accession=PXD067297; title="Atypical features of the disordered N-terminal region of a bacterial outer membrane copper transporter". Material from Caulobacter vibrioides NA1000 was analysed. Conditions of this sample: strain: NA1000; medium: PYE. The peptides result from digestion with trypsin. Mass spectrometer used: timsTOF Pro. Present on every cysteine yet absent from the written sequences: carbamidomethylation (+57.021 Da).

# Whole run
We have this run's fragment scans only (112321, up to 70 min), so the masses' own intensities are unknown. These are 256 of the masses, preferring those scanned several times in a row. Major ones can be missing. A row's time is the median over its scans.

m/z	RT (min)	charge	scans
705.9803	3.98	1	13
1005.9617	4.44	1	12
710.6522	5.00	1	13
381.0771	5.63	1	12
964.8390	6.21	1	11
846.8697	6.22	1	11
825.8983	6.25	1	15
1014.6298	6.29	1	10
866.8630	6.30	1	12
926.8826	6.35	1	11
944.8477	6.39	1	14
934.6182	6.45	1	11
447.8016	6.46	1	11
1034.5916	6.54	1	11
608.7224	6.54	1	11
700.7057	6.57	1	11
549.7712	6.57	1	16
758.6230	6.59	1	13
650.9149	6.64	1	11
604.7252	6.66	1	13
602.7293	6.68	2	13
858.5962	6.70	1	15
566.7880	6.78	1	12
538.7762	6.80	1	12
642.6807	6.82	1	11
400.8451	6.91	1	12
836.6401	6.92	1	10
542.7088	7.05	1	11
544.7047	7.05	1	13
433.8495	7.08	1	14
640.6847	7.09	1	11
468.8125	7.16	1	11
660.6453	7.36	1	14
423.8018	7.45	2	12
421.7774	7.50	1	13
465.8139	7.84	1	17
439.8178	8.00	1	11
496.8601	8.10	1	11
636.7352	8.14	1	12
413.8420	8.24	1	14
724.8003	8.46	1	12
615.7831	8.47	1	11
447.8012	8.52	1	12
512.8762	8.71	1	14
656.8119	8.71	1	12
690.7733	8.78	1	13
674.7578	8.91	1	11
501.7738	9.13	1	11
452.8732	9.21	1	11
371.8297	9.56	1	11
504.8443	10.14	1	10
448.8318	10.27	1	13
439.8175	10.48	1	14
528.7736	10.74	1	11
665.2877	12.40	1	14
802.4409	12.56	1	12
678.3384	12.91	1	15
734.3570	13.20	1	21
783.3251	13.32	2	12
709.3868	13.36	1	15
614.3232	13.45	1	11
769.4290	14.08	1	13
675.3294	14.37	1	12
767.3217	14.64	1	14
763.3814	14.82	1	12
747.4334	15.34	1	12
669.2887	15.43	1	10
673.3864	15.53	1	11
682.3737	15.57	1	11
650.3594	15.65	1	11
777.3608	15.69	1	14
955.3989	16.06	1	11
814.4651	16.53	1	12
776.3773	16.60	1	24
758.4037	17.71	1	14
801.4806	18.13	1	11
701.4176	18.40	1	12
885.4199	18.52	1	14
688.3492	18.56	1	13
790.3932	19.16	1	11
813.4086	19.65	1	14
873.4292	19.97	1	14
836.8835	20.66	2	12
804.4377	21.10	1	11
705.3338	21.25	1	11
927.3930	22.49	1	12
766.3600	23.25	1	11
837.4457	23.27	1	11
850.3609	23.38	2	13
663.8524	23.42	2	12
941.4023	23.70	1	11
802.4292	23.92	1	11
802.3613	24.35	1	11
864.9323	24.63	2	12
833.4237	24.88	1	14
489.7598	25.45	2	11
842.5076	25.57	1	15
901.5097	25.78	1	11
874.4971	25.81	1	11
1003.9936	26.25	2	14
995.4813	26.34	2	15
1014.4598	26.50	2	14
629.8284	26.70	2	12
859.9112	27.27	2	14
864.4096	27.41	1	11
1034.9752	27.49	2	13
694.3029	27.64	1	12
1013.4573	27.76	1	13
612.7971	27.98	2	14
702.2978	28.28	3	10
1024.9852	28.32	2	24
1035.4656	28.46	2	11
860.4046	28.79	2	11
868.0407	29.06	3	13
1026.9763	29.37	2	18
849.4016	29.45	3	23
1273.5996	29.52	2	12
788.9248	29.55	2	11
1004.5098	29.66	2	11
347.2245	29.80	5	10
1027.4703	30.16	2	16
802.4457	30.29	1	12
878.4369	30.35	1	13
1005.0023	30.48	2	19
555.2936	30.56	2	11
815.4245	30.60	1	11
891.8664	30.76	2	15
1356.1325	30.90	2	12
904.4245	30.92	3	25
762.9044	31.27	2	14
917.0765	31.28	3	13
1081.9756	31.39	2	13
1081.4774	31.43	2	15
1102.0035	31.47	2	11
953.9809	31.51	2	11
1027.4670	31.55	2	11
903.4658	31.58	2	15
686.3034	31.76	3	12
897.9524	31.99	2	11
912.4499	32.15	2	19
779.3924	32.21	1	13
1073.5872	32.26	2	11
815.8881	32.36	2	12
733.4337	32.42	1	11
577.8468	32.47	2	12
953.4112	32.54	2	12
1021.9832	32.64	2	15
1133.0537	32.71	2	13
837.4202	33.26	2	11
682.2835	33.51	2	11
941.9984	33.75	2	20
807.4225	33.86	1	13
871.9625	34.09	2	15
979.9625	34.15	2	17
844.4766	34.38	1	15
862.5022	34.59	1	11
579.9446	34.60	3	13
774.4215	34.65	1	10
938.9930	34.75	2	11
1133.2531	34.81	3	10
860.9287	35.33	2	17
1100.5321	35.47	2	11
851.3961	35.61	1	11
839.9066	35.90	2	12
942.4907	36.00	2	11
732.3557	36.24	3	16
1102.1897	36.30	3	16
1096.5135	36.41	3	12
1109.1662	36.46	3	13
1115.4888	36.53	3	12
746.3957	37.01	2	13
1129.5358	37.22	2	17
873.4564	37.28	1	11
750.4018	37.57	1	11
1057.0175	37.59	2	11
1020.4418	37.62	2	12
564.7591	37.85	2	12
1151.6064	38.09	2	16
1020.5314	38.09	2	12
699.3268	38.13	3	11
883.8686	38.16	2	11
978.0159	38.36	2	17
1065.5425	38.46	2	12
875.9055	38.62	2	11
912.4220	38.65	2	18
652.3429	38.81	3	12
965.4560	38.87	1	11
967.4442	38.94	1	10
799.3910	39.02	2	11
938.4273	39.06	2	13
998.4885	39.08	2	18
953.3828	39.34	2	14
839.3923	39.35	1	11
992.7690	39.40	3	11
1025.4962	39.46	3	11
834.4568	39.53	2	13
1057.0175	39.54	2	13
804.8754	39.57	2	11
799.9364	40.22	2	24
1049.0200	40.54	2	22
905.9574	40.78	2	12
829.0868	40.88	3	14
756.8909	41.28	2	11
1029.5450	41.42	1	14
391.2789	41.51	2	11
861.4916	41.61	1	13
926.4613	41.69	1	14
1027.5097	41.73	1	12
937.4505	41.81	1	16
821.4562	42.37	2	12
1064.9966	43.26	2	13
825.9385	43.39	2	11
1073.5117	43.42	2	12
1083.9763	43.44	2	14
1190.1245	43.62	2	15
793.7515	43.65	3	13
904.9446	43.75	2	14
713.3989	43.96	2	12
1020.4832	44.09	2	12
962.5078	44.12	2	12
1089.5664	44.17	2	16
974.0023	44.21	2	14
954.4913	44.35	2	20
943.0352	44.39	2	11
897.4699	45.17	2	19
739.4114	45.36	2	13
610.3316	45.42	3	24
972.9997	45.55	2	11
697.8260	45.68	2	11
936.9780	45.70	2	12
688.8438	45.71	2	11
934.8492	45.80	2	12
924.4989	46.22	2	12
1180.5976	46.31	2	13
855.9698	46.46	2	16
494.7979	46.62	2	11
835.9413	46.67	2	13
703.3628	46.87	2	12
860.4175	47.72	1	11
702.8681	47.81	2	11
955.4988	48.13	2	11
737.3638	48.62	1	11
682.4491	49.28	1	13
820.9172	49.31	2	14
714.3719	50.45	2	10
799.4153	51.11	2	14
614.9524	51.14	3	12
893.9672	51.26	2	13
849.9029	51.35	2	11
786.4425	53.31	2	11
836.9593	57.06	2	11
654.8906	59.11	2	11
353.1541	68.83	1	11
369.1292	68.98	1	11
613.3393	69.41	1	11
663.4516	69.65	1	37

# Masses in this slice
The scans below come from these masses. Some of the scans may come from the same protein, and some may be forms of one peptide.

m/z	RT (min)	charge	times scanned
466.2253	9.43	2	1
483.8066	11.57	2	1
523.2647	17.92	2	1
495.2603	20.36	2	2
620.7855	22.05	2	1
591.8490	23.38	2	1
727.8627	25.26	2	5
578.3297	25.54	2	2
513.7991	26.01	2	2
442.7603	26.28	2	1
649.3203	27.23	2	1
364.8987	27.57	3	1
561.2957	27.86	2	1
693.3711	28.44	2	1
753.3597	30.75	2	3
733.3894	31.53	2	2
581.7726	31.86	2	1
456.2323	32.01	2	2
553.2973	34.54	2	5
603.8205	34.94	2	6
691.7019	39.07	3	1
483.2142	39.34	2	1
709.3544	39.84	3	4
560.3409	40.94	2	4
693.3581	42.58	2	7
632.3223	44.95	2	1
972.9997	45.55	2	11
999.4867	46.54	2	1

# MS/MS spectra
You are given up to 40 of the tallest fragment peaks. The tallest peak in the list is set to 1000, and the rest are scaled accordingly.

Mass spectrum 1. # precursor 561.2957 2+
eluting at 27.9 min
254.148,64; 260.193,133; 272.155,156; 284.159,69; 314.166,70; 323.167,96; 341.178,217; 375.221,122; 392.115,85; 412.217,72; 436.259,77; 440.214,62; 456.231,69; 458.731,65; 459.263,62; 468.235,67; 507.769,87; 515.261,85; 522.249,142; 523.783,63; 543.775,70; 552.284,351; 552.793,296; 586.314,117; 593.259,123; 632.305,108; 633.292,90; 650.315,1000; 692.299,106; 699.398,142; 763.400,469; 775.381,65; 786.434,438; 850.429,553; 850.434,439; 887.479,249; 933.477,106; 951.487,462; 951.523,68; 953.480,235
Fragment annotation: {"254.148": "b3-H2O", "260.193": "y2", "272.155": "b3", "341.178": "b4-H2O", "375.221": "y3", "523.783": "y9-H2O++", "552.284": "precursor-H2O++", "552.793": "precursor-NH3++", "586.314": "y5-CH4SO", "632.305": "y5-H2O", "633.292": "y5-NH3", "650.315": "y5", "699.398": "y6-CH4SO", "763.400": "y6", "786.434": "y7-CH4SO", "850.434": "y7", "887.479": "y8-CH4SO", "933.477": "y8-H2O", "951.487": "y8"}
Hits:
1. GLTSLQM[Oxidation]DIK: high
Source protein: Polyribonucleotide nucleotidyltransferase (pnp, B8GWZ0)

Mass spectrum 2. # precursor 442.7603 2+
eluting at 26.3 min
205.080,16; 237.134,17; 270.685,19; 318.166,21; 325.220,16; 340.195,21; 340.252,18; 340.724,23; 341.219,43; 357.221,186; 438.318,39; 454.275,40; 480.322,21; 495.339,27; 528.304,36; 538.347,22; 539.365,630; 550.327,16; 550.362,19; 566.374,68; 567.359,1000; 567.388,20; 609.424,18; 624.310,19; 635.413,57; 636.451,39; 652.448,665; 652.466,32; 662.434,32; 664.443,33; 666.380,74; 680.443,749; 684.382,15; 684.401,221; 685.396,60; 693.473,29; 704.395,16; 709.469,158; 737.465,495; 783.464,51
Fragment annotation: {"205.080": "y2", "318.166": "y3", "340.195": "b3-NH3", "340.724": "b6++", "357.221": "b3", "454.275": "b4", "528.304": "y5", "539.365": "a5", "550.327": "b5-NH3", "567.359": "b5", "652.448": "a6", "662.434": "b6-H2O", "680.443": "b6", "684.401": "y6", "709.469": "a7", "737.465": "b7", "783.464": "y7"}
Hits:
1. TVRPILGE: high
Source protein: Polyribonucleotide nucleotidyltransferase (pnp, B8GWZ0)

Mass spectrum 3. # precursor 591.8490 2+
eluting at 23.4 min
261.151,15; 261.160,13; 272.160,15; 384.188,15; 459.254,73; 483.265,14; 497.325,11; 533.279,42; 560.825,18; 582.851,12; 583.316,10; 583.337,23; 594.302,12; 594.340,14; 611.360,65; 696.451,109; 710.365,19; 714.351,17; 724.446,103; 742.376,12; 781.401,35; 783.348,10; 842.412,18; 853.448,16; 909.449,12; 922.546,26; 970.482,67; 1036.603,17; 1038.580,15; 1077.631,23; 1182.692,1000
Fragment annotation: {"261.160": "y2", "459.254": "y4", "497.325": "b5", "582.851": "precursor-H2O++", "583.337": "precursor-NH3++", "594.340": "b6-NH3", "611.360": "b6", "696.451": "a7", "724.446": "b7", "922.546": "b9", "1036.603": "b10", "1182.692": "precursor"}
Hits:
1. RIAGVNIPTNK: high
Source protein: Small ribosomal subunit protein uS13 (rpsM, B8H4F6)

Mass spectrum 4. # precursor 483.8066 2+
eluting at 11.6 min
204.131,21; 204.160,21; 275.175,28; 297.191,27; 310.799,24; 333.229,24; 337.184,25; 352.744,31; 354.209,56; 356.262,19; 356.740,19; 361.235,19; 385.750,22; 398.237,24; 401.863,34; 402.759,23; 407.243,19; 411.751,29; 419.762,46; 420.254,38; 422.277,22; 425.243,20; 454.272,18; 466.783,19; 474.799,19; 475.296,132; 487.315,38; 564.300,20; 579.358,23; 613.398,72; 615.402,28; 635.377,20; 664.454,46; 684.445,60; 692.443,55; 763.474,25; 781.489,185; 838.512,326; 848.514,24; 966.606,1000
Fragment annotation: {"204.131": "y2", "275.175": "y3", "297.191": "int(PAK)", "337.184": "b4-NH3", "354.209": "b4", "419.762": "y9++", "474.799": "precursor-H2O++", "475.296": "precursor-NH3++", "579.358": "b6", "613.398": "y6", "684.445": "y7", "692.443": "b7", "763.474": "b8", "781.489": "y8", "838.512": "y9", "966.606": "precursor"}
Hits:
1. KGPAKPIAGK: high
Source protein: Small ribosomal subunit protein uS13 (rpsM, B8H4F6)

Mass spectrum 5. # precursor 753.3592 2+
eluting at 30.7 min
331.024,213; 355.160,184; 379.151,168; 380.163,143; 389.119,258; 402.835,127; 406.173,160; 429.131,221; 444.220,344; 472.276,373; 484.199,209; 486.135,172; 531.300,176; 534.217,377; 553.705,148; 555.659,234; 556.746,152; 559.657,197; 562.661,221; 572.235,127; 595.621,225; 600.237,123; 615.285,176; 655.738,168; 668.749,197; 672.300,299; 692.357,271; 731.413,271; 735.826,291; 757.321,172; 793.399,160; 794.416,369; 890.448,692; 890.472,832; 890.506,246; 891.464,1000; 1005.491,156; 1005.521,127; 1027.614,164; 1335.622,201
Fragment annotation: {"355.160": "b4-H2O", "472.276": "y4", "484.199": "b5-H2O", "534.217": "int(PTGYD)", "692.357": "y6", "793.399": "y7", "890.472": "y8", "1335.622": "y12"}
Hits:
1. GLSDENPTGYDPLK: fairly high
Source protein: Polyribonucleotide nucleotidyltransferase (pnp, B8GWZ0)

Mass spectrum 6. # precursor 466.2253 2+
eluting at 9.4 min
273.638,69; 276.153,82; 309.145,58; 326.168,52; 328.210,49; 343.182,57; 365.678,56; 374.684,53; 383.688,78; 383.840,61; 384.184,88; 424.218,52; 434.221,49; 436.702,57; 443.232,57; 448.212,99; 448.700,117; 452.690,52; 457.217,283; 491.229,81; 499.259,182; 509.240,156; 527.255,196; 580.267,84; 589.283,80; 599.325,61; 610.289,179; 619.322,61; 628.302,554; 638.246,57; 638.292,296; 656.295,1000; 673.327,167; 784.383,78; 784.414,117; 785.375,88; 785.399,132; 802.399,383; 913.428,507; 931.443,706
Fragment annotation: {"276.153": "y2", "383.688": "b7-H2O++", "384.184": "b7-NH3++", "457.217": "precursor-H2O++", "499.259": "a5", "509.240": "b5-H2O", "527.255": "b5", "589.283": "y5", "628.302": "a6", "638.292": "b6-H2O", "656.295": "b6", "784.383": "b7", "785.375": "y7-NH3", "802.399": "y7", "931.443": "precursor"}
Hits:
1. EGRPSEKE: high
Source protein: Polyribonucleotide nucleotidyltransferase (pnp, B8GWZ0)

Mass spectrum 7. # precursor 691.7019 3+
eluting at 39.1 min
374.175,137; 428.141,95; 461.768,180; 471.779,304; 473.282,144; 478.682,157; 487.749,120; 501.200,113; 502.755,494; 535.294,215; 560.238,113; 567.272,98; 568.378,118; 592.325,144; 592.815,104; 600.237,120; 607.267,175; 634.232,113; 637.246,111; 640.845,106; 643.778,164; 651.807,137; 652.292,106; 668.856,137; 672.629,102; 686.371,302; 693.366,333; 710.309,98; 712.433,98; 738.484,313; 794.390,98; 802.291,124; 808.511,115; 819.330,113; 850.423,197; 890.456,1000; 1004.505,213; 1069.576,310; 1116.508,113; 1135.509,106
Fragment annotation: {"461.768": "b10-H2O++", "502.755": "y9++", "535.294": "b11++", "567.272": "y10++", "568.378": "b6", "592.325": "b12++", "640.845": "b13++", "738.484": "b8", "850.423": "b17-NH3++", "890.456": "y8", "1004.505": "y9", "1069.576": "b11", "1116.508": "y10-NH3"}
Hits:
1. KAIAALGLSDENPTGYDPLK: fairly high
Source protein: Polyribonucleotide nucleotidyltransferase (pnp, B8GWZ0)

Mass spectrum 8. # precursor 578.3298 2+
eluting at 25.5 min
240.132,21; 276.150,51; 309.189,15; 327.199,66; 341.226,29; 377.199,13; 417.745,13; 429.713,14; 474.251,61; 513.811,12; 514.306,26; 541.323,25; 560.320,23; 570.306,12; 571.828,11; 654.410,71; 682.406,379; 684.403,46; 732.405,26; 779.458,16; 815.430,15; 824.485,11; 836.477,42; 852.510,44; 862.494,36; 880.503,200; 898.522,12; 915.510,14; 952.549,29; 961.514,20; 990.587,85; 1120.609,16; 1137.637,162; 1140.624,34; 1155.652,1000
Fragment annotation: {"276.150": "y2", "309.189": "int(PTK-H2O)", "327.199": "int(PTK)", "341.226": "b3", "377.199": "y3", "474.251": "y4", "570.306": "y5-NH3", "654.410": "a6", "682.406": "b6", "779.458": "b7", "815.430": "y7", "852.510": "a8", "862.494": "b8-H2O", "880.503": "b8", "990.587": "b9-H2O", "1155.652": "precursor"}
Hits:
1. ALRPMLPTKE: medium
Source protein: Polyribonucleotide nucleotidyltransferase (pnp, B8GWZ0), if the peptide is right

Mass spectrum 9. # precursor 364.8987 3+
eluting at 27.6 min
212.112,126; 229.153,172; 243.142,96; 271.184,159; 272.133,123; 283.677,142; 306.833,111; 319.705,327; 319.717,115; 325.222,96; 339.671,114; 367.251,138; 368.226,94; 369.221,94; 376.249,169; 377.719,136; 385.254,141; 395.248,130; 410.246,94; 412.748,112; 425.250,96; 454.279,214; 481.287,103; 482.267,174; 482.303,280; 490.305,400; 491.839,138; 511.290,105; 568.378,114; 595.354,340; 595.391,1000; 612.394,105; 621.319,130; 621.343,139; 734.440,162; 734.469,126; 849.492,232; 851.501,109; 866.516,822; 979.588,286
Fragment annotation: {"229.153": "y2", "272.133": "int(DR)", "368.226": "y3-NH3", "376.249": "y6++", "385.254": "y3", "425.250": "y7-NH3++", "482.267": "int(IDRP)", "490.305": "y8++", "595.354": "b5", "595.391": "y5", "734.469": "y6-NH3", "849.492": "y7-NH3", "866.516": "y7"}
Hits:
1. LIDRPIRPL: high
Source protein: Polyribonucleotide nucleotidyltransferase (pnp, B8GWZ0)

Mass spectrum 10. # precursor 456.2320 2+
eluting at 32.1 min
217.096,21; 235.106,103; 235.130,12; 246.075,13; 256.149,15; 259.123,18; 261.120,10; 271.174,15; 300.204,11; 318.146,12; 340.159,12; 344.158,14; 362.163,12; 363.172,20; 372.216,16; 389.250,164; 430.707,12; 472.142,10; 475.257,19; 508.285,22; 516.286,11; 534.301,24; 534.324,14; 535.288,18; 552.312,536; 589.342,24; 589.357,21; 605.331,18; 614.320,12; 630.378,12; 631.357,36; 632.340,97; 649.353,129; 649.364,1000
Fragment annotation: {"235.106": "a2", "271.174": "y2-NH3", "389.250": "y3", "475.257": "int(PYTI)", "534.301": "y4-H2O", "535.288": "y4-NH3", "552.312": "y4", "631.357": "y5-H2O", "632.340": "y5-NH3", "649.364": "y5"}
Hits:
1. DFPYTIR: fairly high
Source protein: Polyribonucleotide nucleotidyltransferase (pnp, B8GWZ0)

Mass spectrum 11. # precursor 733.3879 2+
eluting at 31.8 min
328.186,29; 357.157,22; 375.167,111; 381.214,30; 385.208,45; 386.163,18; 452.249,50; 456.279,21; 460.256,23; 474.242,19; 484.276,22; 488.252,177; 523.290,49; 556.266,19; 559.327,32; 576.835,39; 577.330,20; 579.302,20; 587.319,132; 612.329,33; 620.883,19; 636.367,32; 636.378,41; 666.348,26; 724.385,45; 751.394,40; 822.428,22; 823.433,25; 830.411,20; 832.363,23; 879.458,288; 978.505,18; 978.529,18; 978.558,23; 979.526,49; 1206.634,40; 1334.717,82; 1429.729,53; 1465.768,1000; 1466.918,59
Fragment annotation: {"328.186": "int(DLV)", "357.157": "b3-H2O", "375.167": "b3", "381.214": "y3", "385.208": "int(DLVG)", "452.249": "y4", "456.279": "int(KDLV)", "460.256": "a4", "488.252": "b4", "523.290": "y5", "559.327": "a5", "587.319": "b5", "636.367": "y6", "724.385": "precursor-H2O++", "751.394": "y7", "822.428": "y8", "830.411": "b8", "879.458": "y9", "978.529": "y10", "1206.634": "y12", "1334.717": "y13", "1465.768": "precursor"}
Hits:
1. MKDLVGADIAAAYK: high
Source protein: Polyribonucleotide nucleotidyltransferase (pnp, B8GWZ0)

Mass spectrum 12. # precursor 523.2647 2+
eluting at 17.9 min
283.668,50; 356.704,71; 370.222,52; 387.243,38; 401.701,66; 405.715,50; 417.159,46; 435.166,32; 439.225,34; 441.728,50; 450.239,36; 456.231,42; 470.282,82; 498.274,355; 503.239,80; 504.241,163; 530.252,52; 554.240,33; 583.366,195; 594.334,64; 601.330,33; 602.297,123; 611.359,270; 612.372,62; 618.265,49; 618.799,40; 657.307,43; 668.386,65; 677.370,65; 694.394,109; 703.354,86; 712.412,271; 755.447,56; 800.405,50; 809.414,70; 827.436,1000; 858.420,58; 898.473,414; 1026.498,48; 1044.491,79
Fragment annotation: {"356.704": "b6++", "370.222": "b3", "405.715": "b7-NH3++", "417.159": "y4-H2O", "435.166": "y4", "470.282": "a4", "498.274": "b4", "530.252": "y5-H2O", "583.366": "a5", "594.334": "b5-NH3", "611.359": "b5", "694.394": "b6-H2O", "712.412": "b6", "809.414": "b7-H2O", "827.436": "b7", "898.473": "b8"}
Hits:
1. RVNQLTDAE: high
Source protein: Small ribosomal subunit protein uS13 (rpsM, B8H4F6)

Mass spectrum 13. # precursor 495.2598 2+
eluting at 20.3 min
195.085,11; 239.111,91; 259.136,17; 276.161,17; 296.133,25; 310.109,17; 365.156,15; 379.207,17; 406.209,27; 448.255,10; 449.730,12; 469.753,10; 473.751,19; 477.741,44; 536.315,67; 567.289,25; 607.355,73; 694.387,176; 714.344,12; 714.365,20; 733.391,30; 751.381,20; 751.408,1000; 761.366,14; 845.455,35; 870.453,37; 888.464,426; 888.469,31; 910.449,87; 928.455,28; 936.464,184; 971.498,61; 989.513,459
Fragment annotation: {"239.111": "b2", "259.136": "y2-NH3", "276.161": "y2", "296.133": "b3", "365.156": "b4-H2O", "406.209": "y3-NH3", "536.315": "y4", "567.289": "b6", "607.355": "y5", "694.387": "y6", "714.365": "b7", "733.391": "y7-H2O", "751.408": "y7", "870.453": "y8-H2O", "888.469": "y8", "989.513": "precursor"}
Hits:
1. THGSALFTR: high
Source protein: Polyribonucleotide nucleotidyltransferase (pnp, B8GWZ0)

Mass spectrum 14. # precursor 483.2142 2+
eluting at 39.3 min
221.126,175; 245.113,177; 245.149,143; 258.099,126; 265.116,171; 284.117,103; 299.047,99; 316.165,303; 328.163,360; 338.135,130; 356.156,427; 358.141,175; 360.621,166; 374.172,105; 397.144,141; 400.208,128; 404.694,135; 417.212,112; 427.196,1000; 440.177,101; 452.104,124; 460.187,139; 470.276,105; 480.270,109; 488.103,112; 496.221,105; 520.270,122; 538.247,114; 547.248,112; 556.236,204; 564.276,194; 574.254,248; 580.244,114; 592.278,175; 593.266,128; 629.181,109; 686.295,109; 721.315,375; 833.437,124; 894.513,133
Fragment annotation: {"245.113": "y2", "316.165": "int(PFA)", "356.156": "b3-H2O", "374.172": "b3", "427.196": "b4-H2O", "574.254": "y5-H2O", "592.278": "b5", "721.315": "b6"}
Hits:
1. EPFAFEPE: low
Source protein: Polyribonucleotide nucleotidyltransferase (pnp, B8GWZ0), if the peptide is right

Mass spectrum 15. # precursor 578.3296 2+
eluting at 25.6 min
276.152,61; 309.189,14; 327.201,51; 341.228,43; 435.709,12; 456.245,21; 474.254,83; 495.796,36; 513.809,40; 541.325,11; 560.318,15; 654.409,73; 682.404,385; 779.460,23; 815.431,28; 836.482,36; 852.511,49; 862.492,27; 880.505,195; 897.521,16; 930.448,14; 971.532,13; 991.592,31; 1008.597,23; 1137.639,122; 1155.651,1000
Fragment annotation: {"276.152": "y2", "309.189": "int(PTK-H2O)", "327.201": "int(PTK)", "341.228": "b3", "456.245": "y4-H2O", "474.254": "y4", "495.796": "b9-H2O++", "654.409": "a6", "682.404": "b6", "779.460": "b7", "815.431": "y7", "852.511": "a8", "862.492": "b8-H2O", "880.505": "b8", "971.532": "y8", "1008.597": "b9", "1155.651": "precursor"}
Hits:
1. ALRPMLPTKE: high
Source protein: Polyribonucleotide nucleotidyltransferase (pnp, B8GWZ0)

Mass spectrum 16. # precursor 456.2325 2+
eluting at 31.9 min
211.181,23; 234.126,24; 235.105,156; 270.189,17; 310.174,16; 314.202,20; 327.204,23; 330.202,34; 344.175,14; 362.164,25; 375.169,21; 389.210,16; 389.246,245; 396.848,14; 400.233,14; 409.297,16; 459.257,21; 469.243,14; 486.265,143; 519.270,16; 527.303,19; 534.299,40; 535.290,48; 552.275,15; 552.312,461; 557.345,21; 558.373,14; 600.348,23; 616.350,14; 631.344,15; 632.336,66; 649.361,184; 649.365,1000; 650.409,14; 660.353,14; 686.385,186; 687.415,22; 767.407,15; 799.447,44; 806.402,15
The same precursor as scan 10 and at about the same time. Shared peaks include that scan's y3, y4 and y5.
Fragment annotation: {"235.105": "a2", "389.246": "y3", "534.299": "y4-H2O", "535.290": "y4-NH3", "552.312": "y4", "631.344": "y5-H2O", "632.336": "y5-NH3", "649.365": "y5"}
Hits:
1. DFPYTIR: fairly high
Source protein: Polyribonucleotide nucleotidyltransferase (pnp, B8GWZ0)

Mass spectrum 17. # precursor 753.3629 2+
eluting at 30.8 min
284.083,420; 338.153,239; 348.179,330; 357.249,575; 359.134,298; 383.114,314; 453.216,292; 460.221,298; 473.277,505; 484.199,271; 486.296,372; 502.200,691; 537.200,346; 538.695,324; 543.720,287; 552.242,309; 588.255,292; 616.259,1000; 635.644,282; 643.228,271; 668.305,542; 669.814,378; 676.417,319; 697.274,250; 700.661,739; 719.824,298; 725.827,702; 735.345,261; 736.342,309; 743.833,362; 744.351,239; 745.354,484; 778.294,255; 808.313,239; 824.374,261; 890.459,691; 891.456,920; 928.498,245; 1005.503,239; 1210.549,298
Fragment annotation: {"357.249": "y3", "484.199": "b5-H2O", "616.259": "b6", "668.305": "y12++", "744.351": "precursor-H2O++", "890.459": "y8"}
Hits:
1. GLSDENPTGYDPLK: low
Source protein: Polyribonucleotide nucleotidyltransferase (pnp, B8GWZ0), if the peptide is right

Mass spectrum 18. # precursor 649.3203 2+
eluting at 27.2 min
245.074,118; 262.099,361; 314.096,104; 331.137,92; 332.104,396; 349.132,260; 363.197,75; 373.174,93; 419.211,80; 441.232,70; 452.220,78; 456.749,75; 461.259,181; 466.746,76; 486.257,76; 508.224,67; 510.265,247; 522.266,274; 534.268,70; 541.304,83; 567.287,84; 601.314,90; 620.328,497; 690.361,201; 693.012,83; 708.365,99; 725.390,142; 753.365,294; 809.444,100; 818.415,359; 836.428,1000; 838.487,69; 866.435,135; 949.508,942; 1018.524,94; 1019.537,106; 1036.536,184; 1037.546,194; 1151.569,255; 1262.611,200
Fragment annotation: {"245.074": "y2-NH3", "262.099": "y2", "332.104": "y3-NH3", "349.132": "y3", "452.220": "int(HVSQ)", "466.746": "b9-NH3++", "510.265": "b10-NH3++", "522.266": "b5", "567.287": "b11-NH3++", "690.361": "b7-H2O", "708.365": "b7", "818.415": "b8-H2O", "836.428": "b8", "949.508": "b9", "1018.524": "b10-H2O", "1036.536": "b10", "1037.546": "b10 13C"}
Hits:
1. DGLVHVSQISNE: fairly high
Source protein: Polyribonucleotide nucleotidyltransferase (pnp, B8GWZ0)

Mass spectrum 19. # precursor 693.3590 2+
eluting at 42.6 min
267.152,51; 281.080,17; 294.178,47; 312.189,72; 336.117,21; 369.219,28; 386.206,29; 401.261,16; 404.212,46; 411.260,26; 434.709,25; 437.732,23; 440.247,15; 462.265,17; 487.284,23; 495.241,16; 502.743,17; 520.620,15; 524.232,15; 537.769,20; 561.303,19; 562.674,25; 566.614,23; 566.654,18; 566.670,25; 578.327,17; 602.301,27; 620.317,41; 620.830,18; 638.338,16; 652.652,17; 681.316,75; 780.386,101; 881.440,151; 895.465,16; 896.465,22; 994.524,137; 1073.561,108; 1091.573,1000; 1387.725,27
Fragment annotation: {"267.152": "a2", "312.189": "int(PLT)", "386.206": "y3-H2O", "404.212": "y3", "411.260": "int(PLTV)", "537.769": "y9-NH3++", "681.316": "y5", "780.386": "y6", "881.440": "y7", "994.524": "y8", "1073.561": "y9-H2O", "1091.573": "y9"}
Hits:
1. FFPLTVNYQEK: high
Source protein: Polyribonucleotide nucleotidyltransferase (pnp, B8GWZ0)

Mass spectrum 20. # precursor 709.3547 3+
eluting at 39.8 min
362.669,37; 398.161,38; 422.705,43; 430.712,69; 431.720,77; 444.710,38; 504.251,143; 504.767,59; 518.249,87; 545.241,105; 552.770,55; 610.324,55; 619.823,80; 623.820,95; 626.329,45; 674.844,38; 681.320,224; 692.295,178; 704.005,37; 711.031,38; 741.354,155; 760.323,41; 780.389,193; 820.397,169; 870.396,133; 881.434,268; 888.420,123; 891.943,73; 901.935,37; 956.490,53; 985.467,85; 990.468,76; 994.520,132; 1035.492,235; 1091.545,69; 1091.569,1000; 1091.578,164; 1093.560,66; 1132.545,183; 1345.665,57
Against scan 19, the neutral mass is about 740.34 Da heavier. Recurring here: that scan's y5, y6, y7, y8 and y9.
Fragment annotation: {"362.669": "b7-NH3++", "444.710": "b8++", "518.249": "b9++", "619.823": "y10++", "626.329": "b6", "681.320": "y5", "741.354": "b7", "780.389": "y6", "881.434": "y7", "888.420": "b8", "891.943": "y15++", "990.468": "b17++", "994.520": "y8", "1035.492": "b9", "1091.569": "y9", "1132.545": "b10"}
Hits:
1. SQKPGQDFFPLTVNYQEK: high
Source protein: Polyribonucleotide nucleotidyltransferase (pnp, B8GWZ0)

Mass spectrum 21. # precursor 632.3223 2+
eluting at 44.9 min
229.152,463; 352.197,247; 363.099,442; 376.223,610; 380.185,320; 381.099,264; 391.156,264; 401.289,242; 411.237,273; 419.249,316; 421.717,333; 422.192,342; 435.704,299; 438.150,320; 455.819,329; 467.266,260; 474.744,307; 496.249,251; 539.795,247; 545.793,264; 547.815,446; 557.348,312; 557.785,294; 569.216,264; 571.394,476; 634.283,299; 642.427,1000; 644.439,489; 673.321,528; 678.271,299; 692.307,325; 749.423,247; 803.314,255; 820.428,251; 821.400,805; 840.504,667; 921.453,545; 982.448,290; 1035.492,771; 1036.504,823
Fragment annotation: {"229.152": "y2", "376.223": "y3", "435.704": "b8-H2O++", "1035.492": "b9", "1036.504": "b9 13C"}
Hits:
1. SQKPGQDFFPL: very low
Source protein: Polyribonucleotide nucleotidyltransferase (pnp, B8GWZ0), if the peptide is right

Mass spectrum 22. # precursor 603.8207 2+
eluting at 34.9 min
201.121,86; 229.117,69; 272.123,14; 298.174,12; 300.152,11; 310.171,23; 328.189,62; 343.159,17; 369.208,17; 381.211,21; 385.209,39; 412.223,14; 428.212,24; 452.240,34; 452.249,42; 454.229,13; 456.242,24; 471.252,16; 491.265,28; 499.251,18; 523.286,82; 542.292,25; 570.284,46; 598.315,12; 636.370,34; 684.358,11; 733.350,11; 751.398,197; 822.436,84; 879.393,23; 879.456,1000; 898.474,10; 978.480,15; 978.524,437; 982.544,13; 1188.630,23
Compared with scan 11, this peptide measures about 259.13 Da lighter. Shared peaks include that scan's y3, y4, y5, y6, y7, y8, y9 and y10. Moved by the same mass: that scan's b4 to 229.117 (b2 here), b5 to 328.189 (b3 here).
Fragment annotation: {"201.121": "a2", "229.117": "b2", "310.171": "y2", "328.189": "b3", "343.159": "int(VGAD)", "381.211": "y3", "385.209": "b4", "452.249": "y4", "456.242": "b5", "523.286": "y5", "636.370": "y6", "684.358": "b7", "751.398": "y7", "822.436": "y8", "879.456": "y9", "978.524": "y10"}
Hits:
1. DLVGADIAAAYK: high
Source protein: Polyribonucleotide nucleotidyltransferase (pnp, B8GWZ0)

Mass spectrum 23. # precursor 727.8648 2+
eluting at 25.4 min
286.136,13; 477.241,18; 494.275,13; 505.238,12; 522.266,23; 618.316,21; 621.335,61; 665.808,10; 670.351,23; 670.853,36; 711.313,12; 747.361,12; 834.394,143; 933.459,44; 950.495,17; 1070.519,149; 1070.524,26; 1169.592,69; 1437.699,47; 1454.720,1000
Fragment annotation: {"286.136": "b3", "494.275": "a5", "505.238": "y4", "522.266": "b5", "618.316": "y5", "621.335": "b6", "670.351": "y12++", "670.853": "y12++ 13C", "747.361": "y6", "834.394": "y7", "933.459": "y8", "950.495": "b9", "1070.524": "y9", "1169.592": "y10", "1454.720": "precursor"}
Hits:
1. DGLVHVSQ[Deamidated]ISNER: high
Source protein: Polyribonucleotide nucleotidyltransferase (pnp, B8GWZ0)

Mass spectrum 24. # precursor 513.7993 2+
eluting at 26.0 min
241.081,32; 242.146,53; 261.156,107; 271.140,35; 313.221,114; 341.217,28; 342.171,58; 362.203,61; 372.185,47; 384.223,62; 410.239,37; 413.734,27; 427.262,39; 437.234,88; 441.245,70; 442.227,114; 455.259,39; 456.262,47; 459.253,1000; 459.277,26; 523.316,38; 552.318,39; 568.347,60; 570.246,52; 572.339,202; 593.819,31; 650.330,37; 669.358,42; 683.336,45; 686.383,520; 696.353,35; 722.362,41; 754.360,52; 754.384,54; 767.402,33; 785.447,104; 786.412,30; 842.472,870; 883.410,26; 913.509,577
Relative to scan 3, the neutral mass is about 156.10 Da lighter. Recurring here: that scan's y2 and y4. Moved by the same mass: that scan's b5 to 341.217 (b4 here), b6 to 455.259 (b5 here), b7 to 568.347 (b6 here).
Fragment annotation: {"242.146": "b3", "261.156": "y2", "271.140": "int(GVN)", "313.221": "a4", "341.217": "b4", "362.203": "y3", "384.223": "y7-H2O++", "427.262": "a5", "441.245": "y4-H2O", "442.227": "y4-NH3", "455.259": "b5", "459.253": "y4", "568.347": "b6", "572.339": "y5", "669.358": "y6-NH3", "686.383": "y6", "785.447": "y7", "842.472": "y8", "913.509": "y9"}
Hits:
1. IAGVNIPTNK: high
Source protein: Small ribosomal subunit protein uS13 (rpsM, B8H4F6)

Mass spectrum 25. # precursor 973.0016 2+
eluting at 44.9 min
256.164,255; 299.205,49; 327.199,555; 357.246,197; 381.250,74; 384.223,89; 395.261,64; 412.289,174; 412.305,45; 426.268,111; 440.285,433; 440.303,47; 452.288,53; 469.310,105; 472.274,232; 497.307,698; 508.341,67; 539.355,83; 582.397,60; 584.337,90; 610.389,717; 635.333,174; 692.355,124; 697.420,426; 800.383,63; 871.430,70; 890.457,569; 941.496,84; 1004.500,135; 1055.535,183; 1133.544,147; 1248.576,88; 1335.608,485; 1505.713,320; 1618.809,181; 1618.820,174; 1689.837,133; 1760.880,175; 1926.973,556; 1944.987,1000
Compared with scan 7, the neutral mass is about 128.10 Da lighter. Recurring here: scan 7's y8 and y9. Shifted by that mass: scan 7's b6 to 440.285 (b5 here), b8 to 610.389 (b7 here), b11 to 941.496 (b10 here).
Fragment annotation: {"256.164": "b3", "299.205": "a4", "327.199": "b4", "357.246": "y3", "412.289": "a5", "440.285": "b5", "469.310": "a6", "472.274": "y4", "497.307": "b6", "582.397": "a7", "610.389": "b7", "635.333": "y5", "692.355": "y6", "697.420": "b8", "890.457": "y8", "941.496": "b10", "1004.500": "y9", "1055.535": "b11", "1133.544": "y10", "1248.576": "y11", "1335.608": "y12", "1505.713": "y14", "1618.809": "y15", "1689.837": "y16", "1760.880": "y17", "1944.987": "precursor"}
Hits:
1. AIAALGLSDENPTGYDPLK: high
Source protein: Polyribonucleotide nucleotidyltransferase (pnp, B8GWZ0)

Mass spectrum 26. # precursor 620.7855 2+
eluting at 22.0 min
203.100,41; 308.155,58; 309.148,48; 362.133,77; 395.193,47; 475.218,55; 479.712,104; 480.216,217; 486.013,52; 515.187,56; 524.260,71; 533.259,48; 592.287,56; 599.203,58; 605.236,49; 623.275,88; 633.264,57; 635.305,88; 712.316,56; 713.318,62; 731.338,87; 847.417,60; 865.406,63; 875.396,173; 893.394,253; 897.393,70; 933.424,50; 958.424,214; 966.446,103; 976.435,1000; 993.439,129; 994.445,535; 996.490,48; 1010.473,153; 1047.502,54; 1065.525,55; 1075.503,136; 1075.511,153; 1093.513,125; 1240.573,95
Fragment annotation: {"203.100": "a2", "308.155": "b5++", "712.316": "b6-H2O", "865.406": "a7", "875.396": "b7-H2O", "893.394": "b7", "897.393": "y7", "966.446": "a8", "976.435": "b8-H2O", "993.439": "y8-NH3", "994.445": "b8", "1010.473": "y8", "1075.503": "b9-H2O", "1093.513": "b9"}
Hits:
1. ETIDRDYTVE: high
Source protein: Small ribosomal subunit protein uS13 (rpsM, B8H4F6)

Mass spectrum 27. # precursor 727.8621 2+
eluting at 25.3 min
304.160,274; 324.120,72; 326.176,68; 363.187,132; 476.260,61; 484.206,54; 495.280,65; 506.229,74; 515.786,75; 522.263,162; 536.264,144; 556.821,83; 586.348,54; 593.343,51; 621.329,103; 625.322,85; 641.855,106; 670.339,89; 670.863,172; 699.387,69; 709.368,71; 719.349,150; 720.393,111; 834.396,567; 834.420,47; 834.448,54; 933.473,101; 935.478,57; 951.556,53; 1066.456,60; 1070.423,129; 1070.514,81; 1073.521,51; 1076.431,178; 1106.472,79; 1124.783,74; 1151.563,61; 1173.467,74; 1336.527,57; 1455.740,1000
The same precursor as scan 23 and at about the same time. A modification may sit on another residue here, which would move the fragments between the two sites. Shared peaks include scan 23's b5, b6, y7, y8, y9 and y12++.
Fragment annotation: {"304.160": "y2", "506.229": "y4", "522.263": "b5", "621.329": "b6", "670.339": "y12++", "719.349": "precursor-NH3++", "834.396": "y7", "933.473": "y8", "1070.514": "y9", "1151.563": "b11"}
Hits:
1. DGLVHVSQISN[Deamidated]ER: fairly high
2. DGLVHVSQ[Deamidated]ISNER: very low
These differ only in where the modification sits.
Source protein: Polyribonucleotide nucleotidyltransferase (pnp, B8GWZ0)

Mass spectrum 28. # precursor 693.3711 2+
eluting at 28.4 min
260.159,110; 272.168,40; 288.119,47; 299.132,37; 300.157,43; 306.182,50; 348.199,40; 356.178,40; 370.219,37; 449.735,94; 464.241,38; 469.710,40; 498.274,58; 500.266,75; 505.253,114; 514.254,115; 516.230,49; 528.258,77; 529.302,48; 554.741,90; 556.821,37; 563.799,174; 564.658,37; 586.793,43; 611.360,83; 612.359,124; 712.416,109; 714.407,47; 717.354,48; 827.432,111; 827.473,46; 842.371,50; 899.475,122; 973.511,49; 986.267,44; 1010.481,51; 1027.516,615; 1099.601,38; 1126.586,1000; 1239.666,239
Against scan 12, this peptide measures about 340.21 Da heavier. Shared peaks include scan 12's b3, b4, b5, b6 and b7.
Fragment annotation: {"260.159": "y2", "288.119": "int(TDA)", "348.199": "b6-NH3++", "370.219": "b3", "449.735": "b8++", "498.274": "b4", "505.253": "b9-H2O++", "514.254": "b9++", "563.799": "b10++", "611.360": "b5", "712.416": "b6", "827.432": "b7", "1010.481": "b9-NH3", "1027.516": "b9", "1126.586": "b10", "1239.666": "b11"}
Hits:
1. RVNQLTDAEVLQ: high
Source protein: Small ribosomal subunit protein uS13 (rpsM, B8H4F6)

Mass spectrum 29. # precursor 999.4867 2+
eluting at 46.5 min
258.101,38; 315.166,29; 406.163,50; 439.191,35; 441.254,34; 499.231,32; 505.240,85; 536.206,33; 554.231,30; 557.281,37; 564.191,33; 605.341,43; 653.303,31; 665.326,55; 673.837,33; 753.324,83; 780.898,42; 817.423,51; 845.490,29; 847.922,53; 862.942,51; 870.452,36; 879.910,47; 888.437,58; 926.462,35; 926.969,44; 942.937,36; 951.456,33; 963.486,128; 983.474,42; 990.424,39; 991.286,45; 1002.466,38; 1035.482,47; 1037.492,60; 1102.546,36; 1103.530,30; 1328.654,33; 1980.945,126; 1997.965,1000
Compared with scan 20, the neutral mass is about 128.08 Da lighter. The peaks in common include that scan's b8 and b9. Moved by the same mass: scan 20's y9 to 963.486 (y8 here).
Fragment annotation: {"439.191": "y3", "441.254": "b4", "536.206": "y4-NH3", "665.326": "b12-NH3++", "673.837": "b12++", "888.437": "b8", "963.486": "y8", "1035.482": "b9", "1328.654": "b12-H2O"}
Hits:
1. SQKPGQDFFPLTVNYQE: low
Source protein: Polyribonucleotide nucleotidyltransferase (pnp, B8GWZ0), if the peptide is right

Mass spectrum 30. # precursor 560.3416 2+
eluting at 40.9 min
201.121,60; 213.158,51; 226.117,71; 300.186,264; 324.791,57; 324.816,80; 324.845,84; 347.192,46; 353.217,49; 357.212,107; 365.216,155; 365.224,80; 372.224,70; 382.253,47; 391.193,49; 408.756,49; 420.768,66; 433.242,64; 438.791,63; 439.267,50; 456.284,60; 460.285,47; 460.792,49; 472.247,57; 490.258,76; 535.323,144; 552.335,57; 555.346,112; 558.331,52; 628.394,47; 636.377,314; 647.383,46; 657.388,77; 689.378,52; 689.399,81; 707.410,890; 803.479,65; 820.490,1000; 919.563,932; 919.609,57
Fragment annotation: {"201.121": "b2", "213.158": "int(VL)", "357.212": "int(LATA)", "365.216": "y3", "460.285": "y9++", "460.792": "y9++ 13C", "535.323": "y5", "636.377": "y6", "689.399": "y7-H2O", "707.410": "y7", "803.479": "y8-NH3", "820.490": "y8", "919.563": "y9"}
Hits:
1. TVVLATAVFAK: high
Source protein: Polyribonucleotide nucleotidyltransferase (pnp, B8GWZ0)

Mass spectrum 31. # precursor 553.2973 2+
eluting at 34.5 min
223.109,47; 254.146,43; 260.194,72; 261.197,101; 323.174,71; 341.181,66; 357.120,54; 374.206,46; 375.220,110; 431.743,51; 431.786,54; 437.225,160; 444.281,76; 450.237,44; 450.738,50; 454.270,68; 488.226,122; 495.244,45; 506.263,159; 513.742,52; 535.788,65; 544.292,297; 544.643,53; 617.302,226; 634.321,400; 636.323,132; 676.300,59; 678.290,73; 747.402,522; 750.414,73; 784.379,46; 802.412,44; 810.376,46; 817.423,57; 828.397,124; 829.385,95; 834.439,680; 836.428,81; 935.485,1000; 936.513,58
Compared with scan 1, this peptide measures about 16.00 Da lighter. The peaks in common include that scan's y2 and y3. Shifted by that mass: that scan's y5 to 634.321, y6 to 747.402, y7 to 834.439, y8 to 935.485.
Fragment annotation: {"254.146": "b3-H2O", "260.194": "y2", "341.181": "b4-H2O", "374.206": "y6++", "375.220": "y3", "454.270": "b5-H2O", "506.263": "y4", "544.292": "precursor-H2O++", "617.302": "y5-NH3", "634.321": "y5", "747.402": "y6", "828.397": "b8-H2O", "829.385": "b8-NH3", "834.439": "y7", "935.485": "y8"}
Hits:
1. GLTSLQMDIK: high
Source protein: Polyribonucleotide nucleotidyltransferase (pnp, B8GWZ0)

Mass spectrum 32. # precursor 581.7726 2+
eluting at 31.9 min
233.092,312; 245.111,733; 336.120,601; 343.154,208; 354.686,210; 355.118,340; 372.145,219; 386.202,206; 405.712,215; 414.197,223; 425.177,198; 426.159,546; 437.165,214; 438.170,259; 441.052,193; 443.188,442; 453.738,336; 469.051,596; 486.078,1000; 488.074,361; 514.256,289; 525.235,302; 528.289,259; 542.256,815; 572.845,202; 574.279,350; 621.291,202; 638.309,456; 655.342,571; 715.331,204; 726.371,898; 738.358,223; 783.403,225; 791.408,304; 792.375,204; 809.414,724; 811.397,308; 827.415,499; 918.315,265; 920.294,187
Fragment annotation: {"233.092": "int(TM)", "336.120": "y3", "355.118": "b4-NH3", "372.145": "b4", "425.177": "b5-H2O", "426.159": "b5-NH3", "437.165": "y4", "443.188": "b5", "514.256": "a6", "525.235": "b6-NH3", "542.256": "b6", "621.291": "y6", "638.309": "b7-NH3", "655.342": "b7", "726.371": "b8", "791.408": "y8", "809.414": "b9-H2O", "827.415": "b9"}
Hits:
1. QADGAVLATMGE: high
Source protein: Polyribonucleotide nucleotidyltransferase (pnp, B8GWZ0)

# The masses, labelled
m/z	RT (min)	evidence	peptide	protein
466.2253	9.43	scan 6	EGRPSEKE	pnp
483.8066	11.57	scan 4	KGPAKPIAGK	rpsM
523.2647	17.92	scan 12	RVNQLTDAE	rpsM
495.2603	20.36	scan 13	THGSALFTR	pnp
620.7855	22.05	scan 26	ETIDRDYTVE	rpsM
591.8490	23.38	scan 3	RIAGVNIPTNK	rpsM
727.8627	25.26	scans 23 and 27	DGLVHVSQ[Deamidated]ISNER	pnp
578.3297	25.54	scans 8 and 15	ALRPMLPTKE	pnp
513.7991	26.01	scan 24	IAGVNIPTNK	rpsM
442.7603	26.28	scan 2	TVRPILGE	pnp
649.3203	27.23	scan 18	DGLVHVSQISNE	pnp
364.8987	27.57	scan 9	LIDRPIRPL	pnp
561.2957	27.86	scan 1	GLTSLQM[Oxidation]DIK	pnp
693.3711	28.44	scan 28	RVNQLTDAEVLQ	rpsM
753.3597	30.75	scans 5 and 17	GLSDENPTGYDPLK	pnp
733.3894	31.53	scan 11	MKDLVGADIAAAYK	pnp
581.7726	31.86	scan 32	QADGAVLATMGE	pnp
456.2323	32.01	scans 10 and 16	DFPYTIR	pnp
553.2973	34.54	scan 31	GLTSLQMDIK	pnp
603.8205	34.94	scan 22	DLVGADIAAAYK	pnp
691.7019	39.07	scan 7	KAIAALGLSDENPTGYDPLK	pnp
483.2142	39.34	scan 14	EPFAFEPE (only a guess)	pnp, if the peptide is right
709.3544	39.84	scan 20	SQKPGQDFFPLTVNYQEK	pnp
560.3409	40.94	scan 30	TVVLATAVFAK	pnp
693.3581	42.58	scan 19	FFPLTVNYQEK	pnp
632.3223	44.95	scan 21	SQKPGQDFFPL (only a guess)	pnp, if the peptide is right
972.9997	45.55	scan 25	AIAALGLSDENPTGYDPLK	pnp
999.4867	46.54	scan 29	SQKPGQDFFPLTVNYQE (uncertain)	pnp, if the peptide is right

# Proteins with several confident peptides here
- Scans 1, 2, 5, 6, 7, 9, 10, 11, 13, 15, 16, 18, 19, 20, 22, 23, 25, 27, 30, 31 and 32: 18 peptides of Polyribonucleotide nucleotidyltransferase (pnp, B8GWZ0). These scans cover residues 26-66, 81-88, 94-102, 245-258, 275-294, 325-332, 339-347, 412-428, 503-512 and 648-660 of its 712 residues. Scans 8, 14, 17, 21 and 29 may belong here too.
- Scans 3, 4, 12, 24, 26 and 28: 6 peptides of Small ribosomal subunit protein uS13 (rpsM, B8H4F6). These scans cover residues 3-13, 44-55, 58-67 and 111-120 of its 122 residues.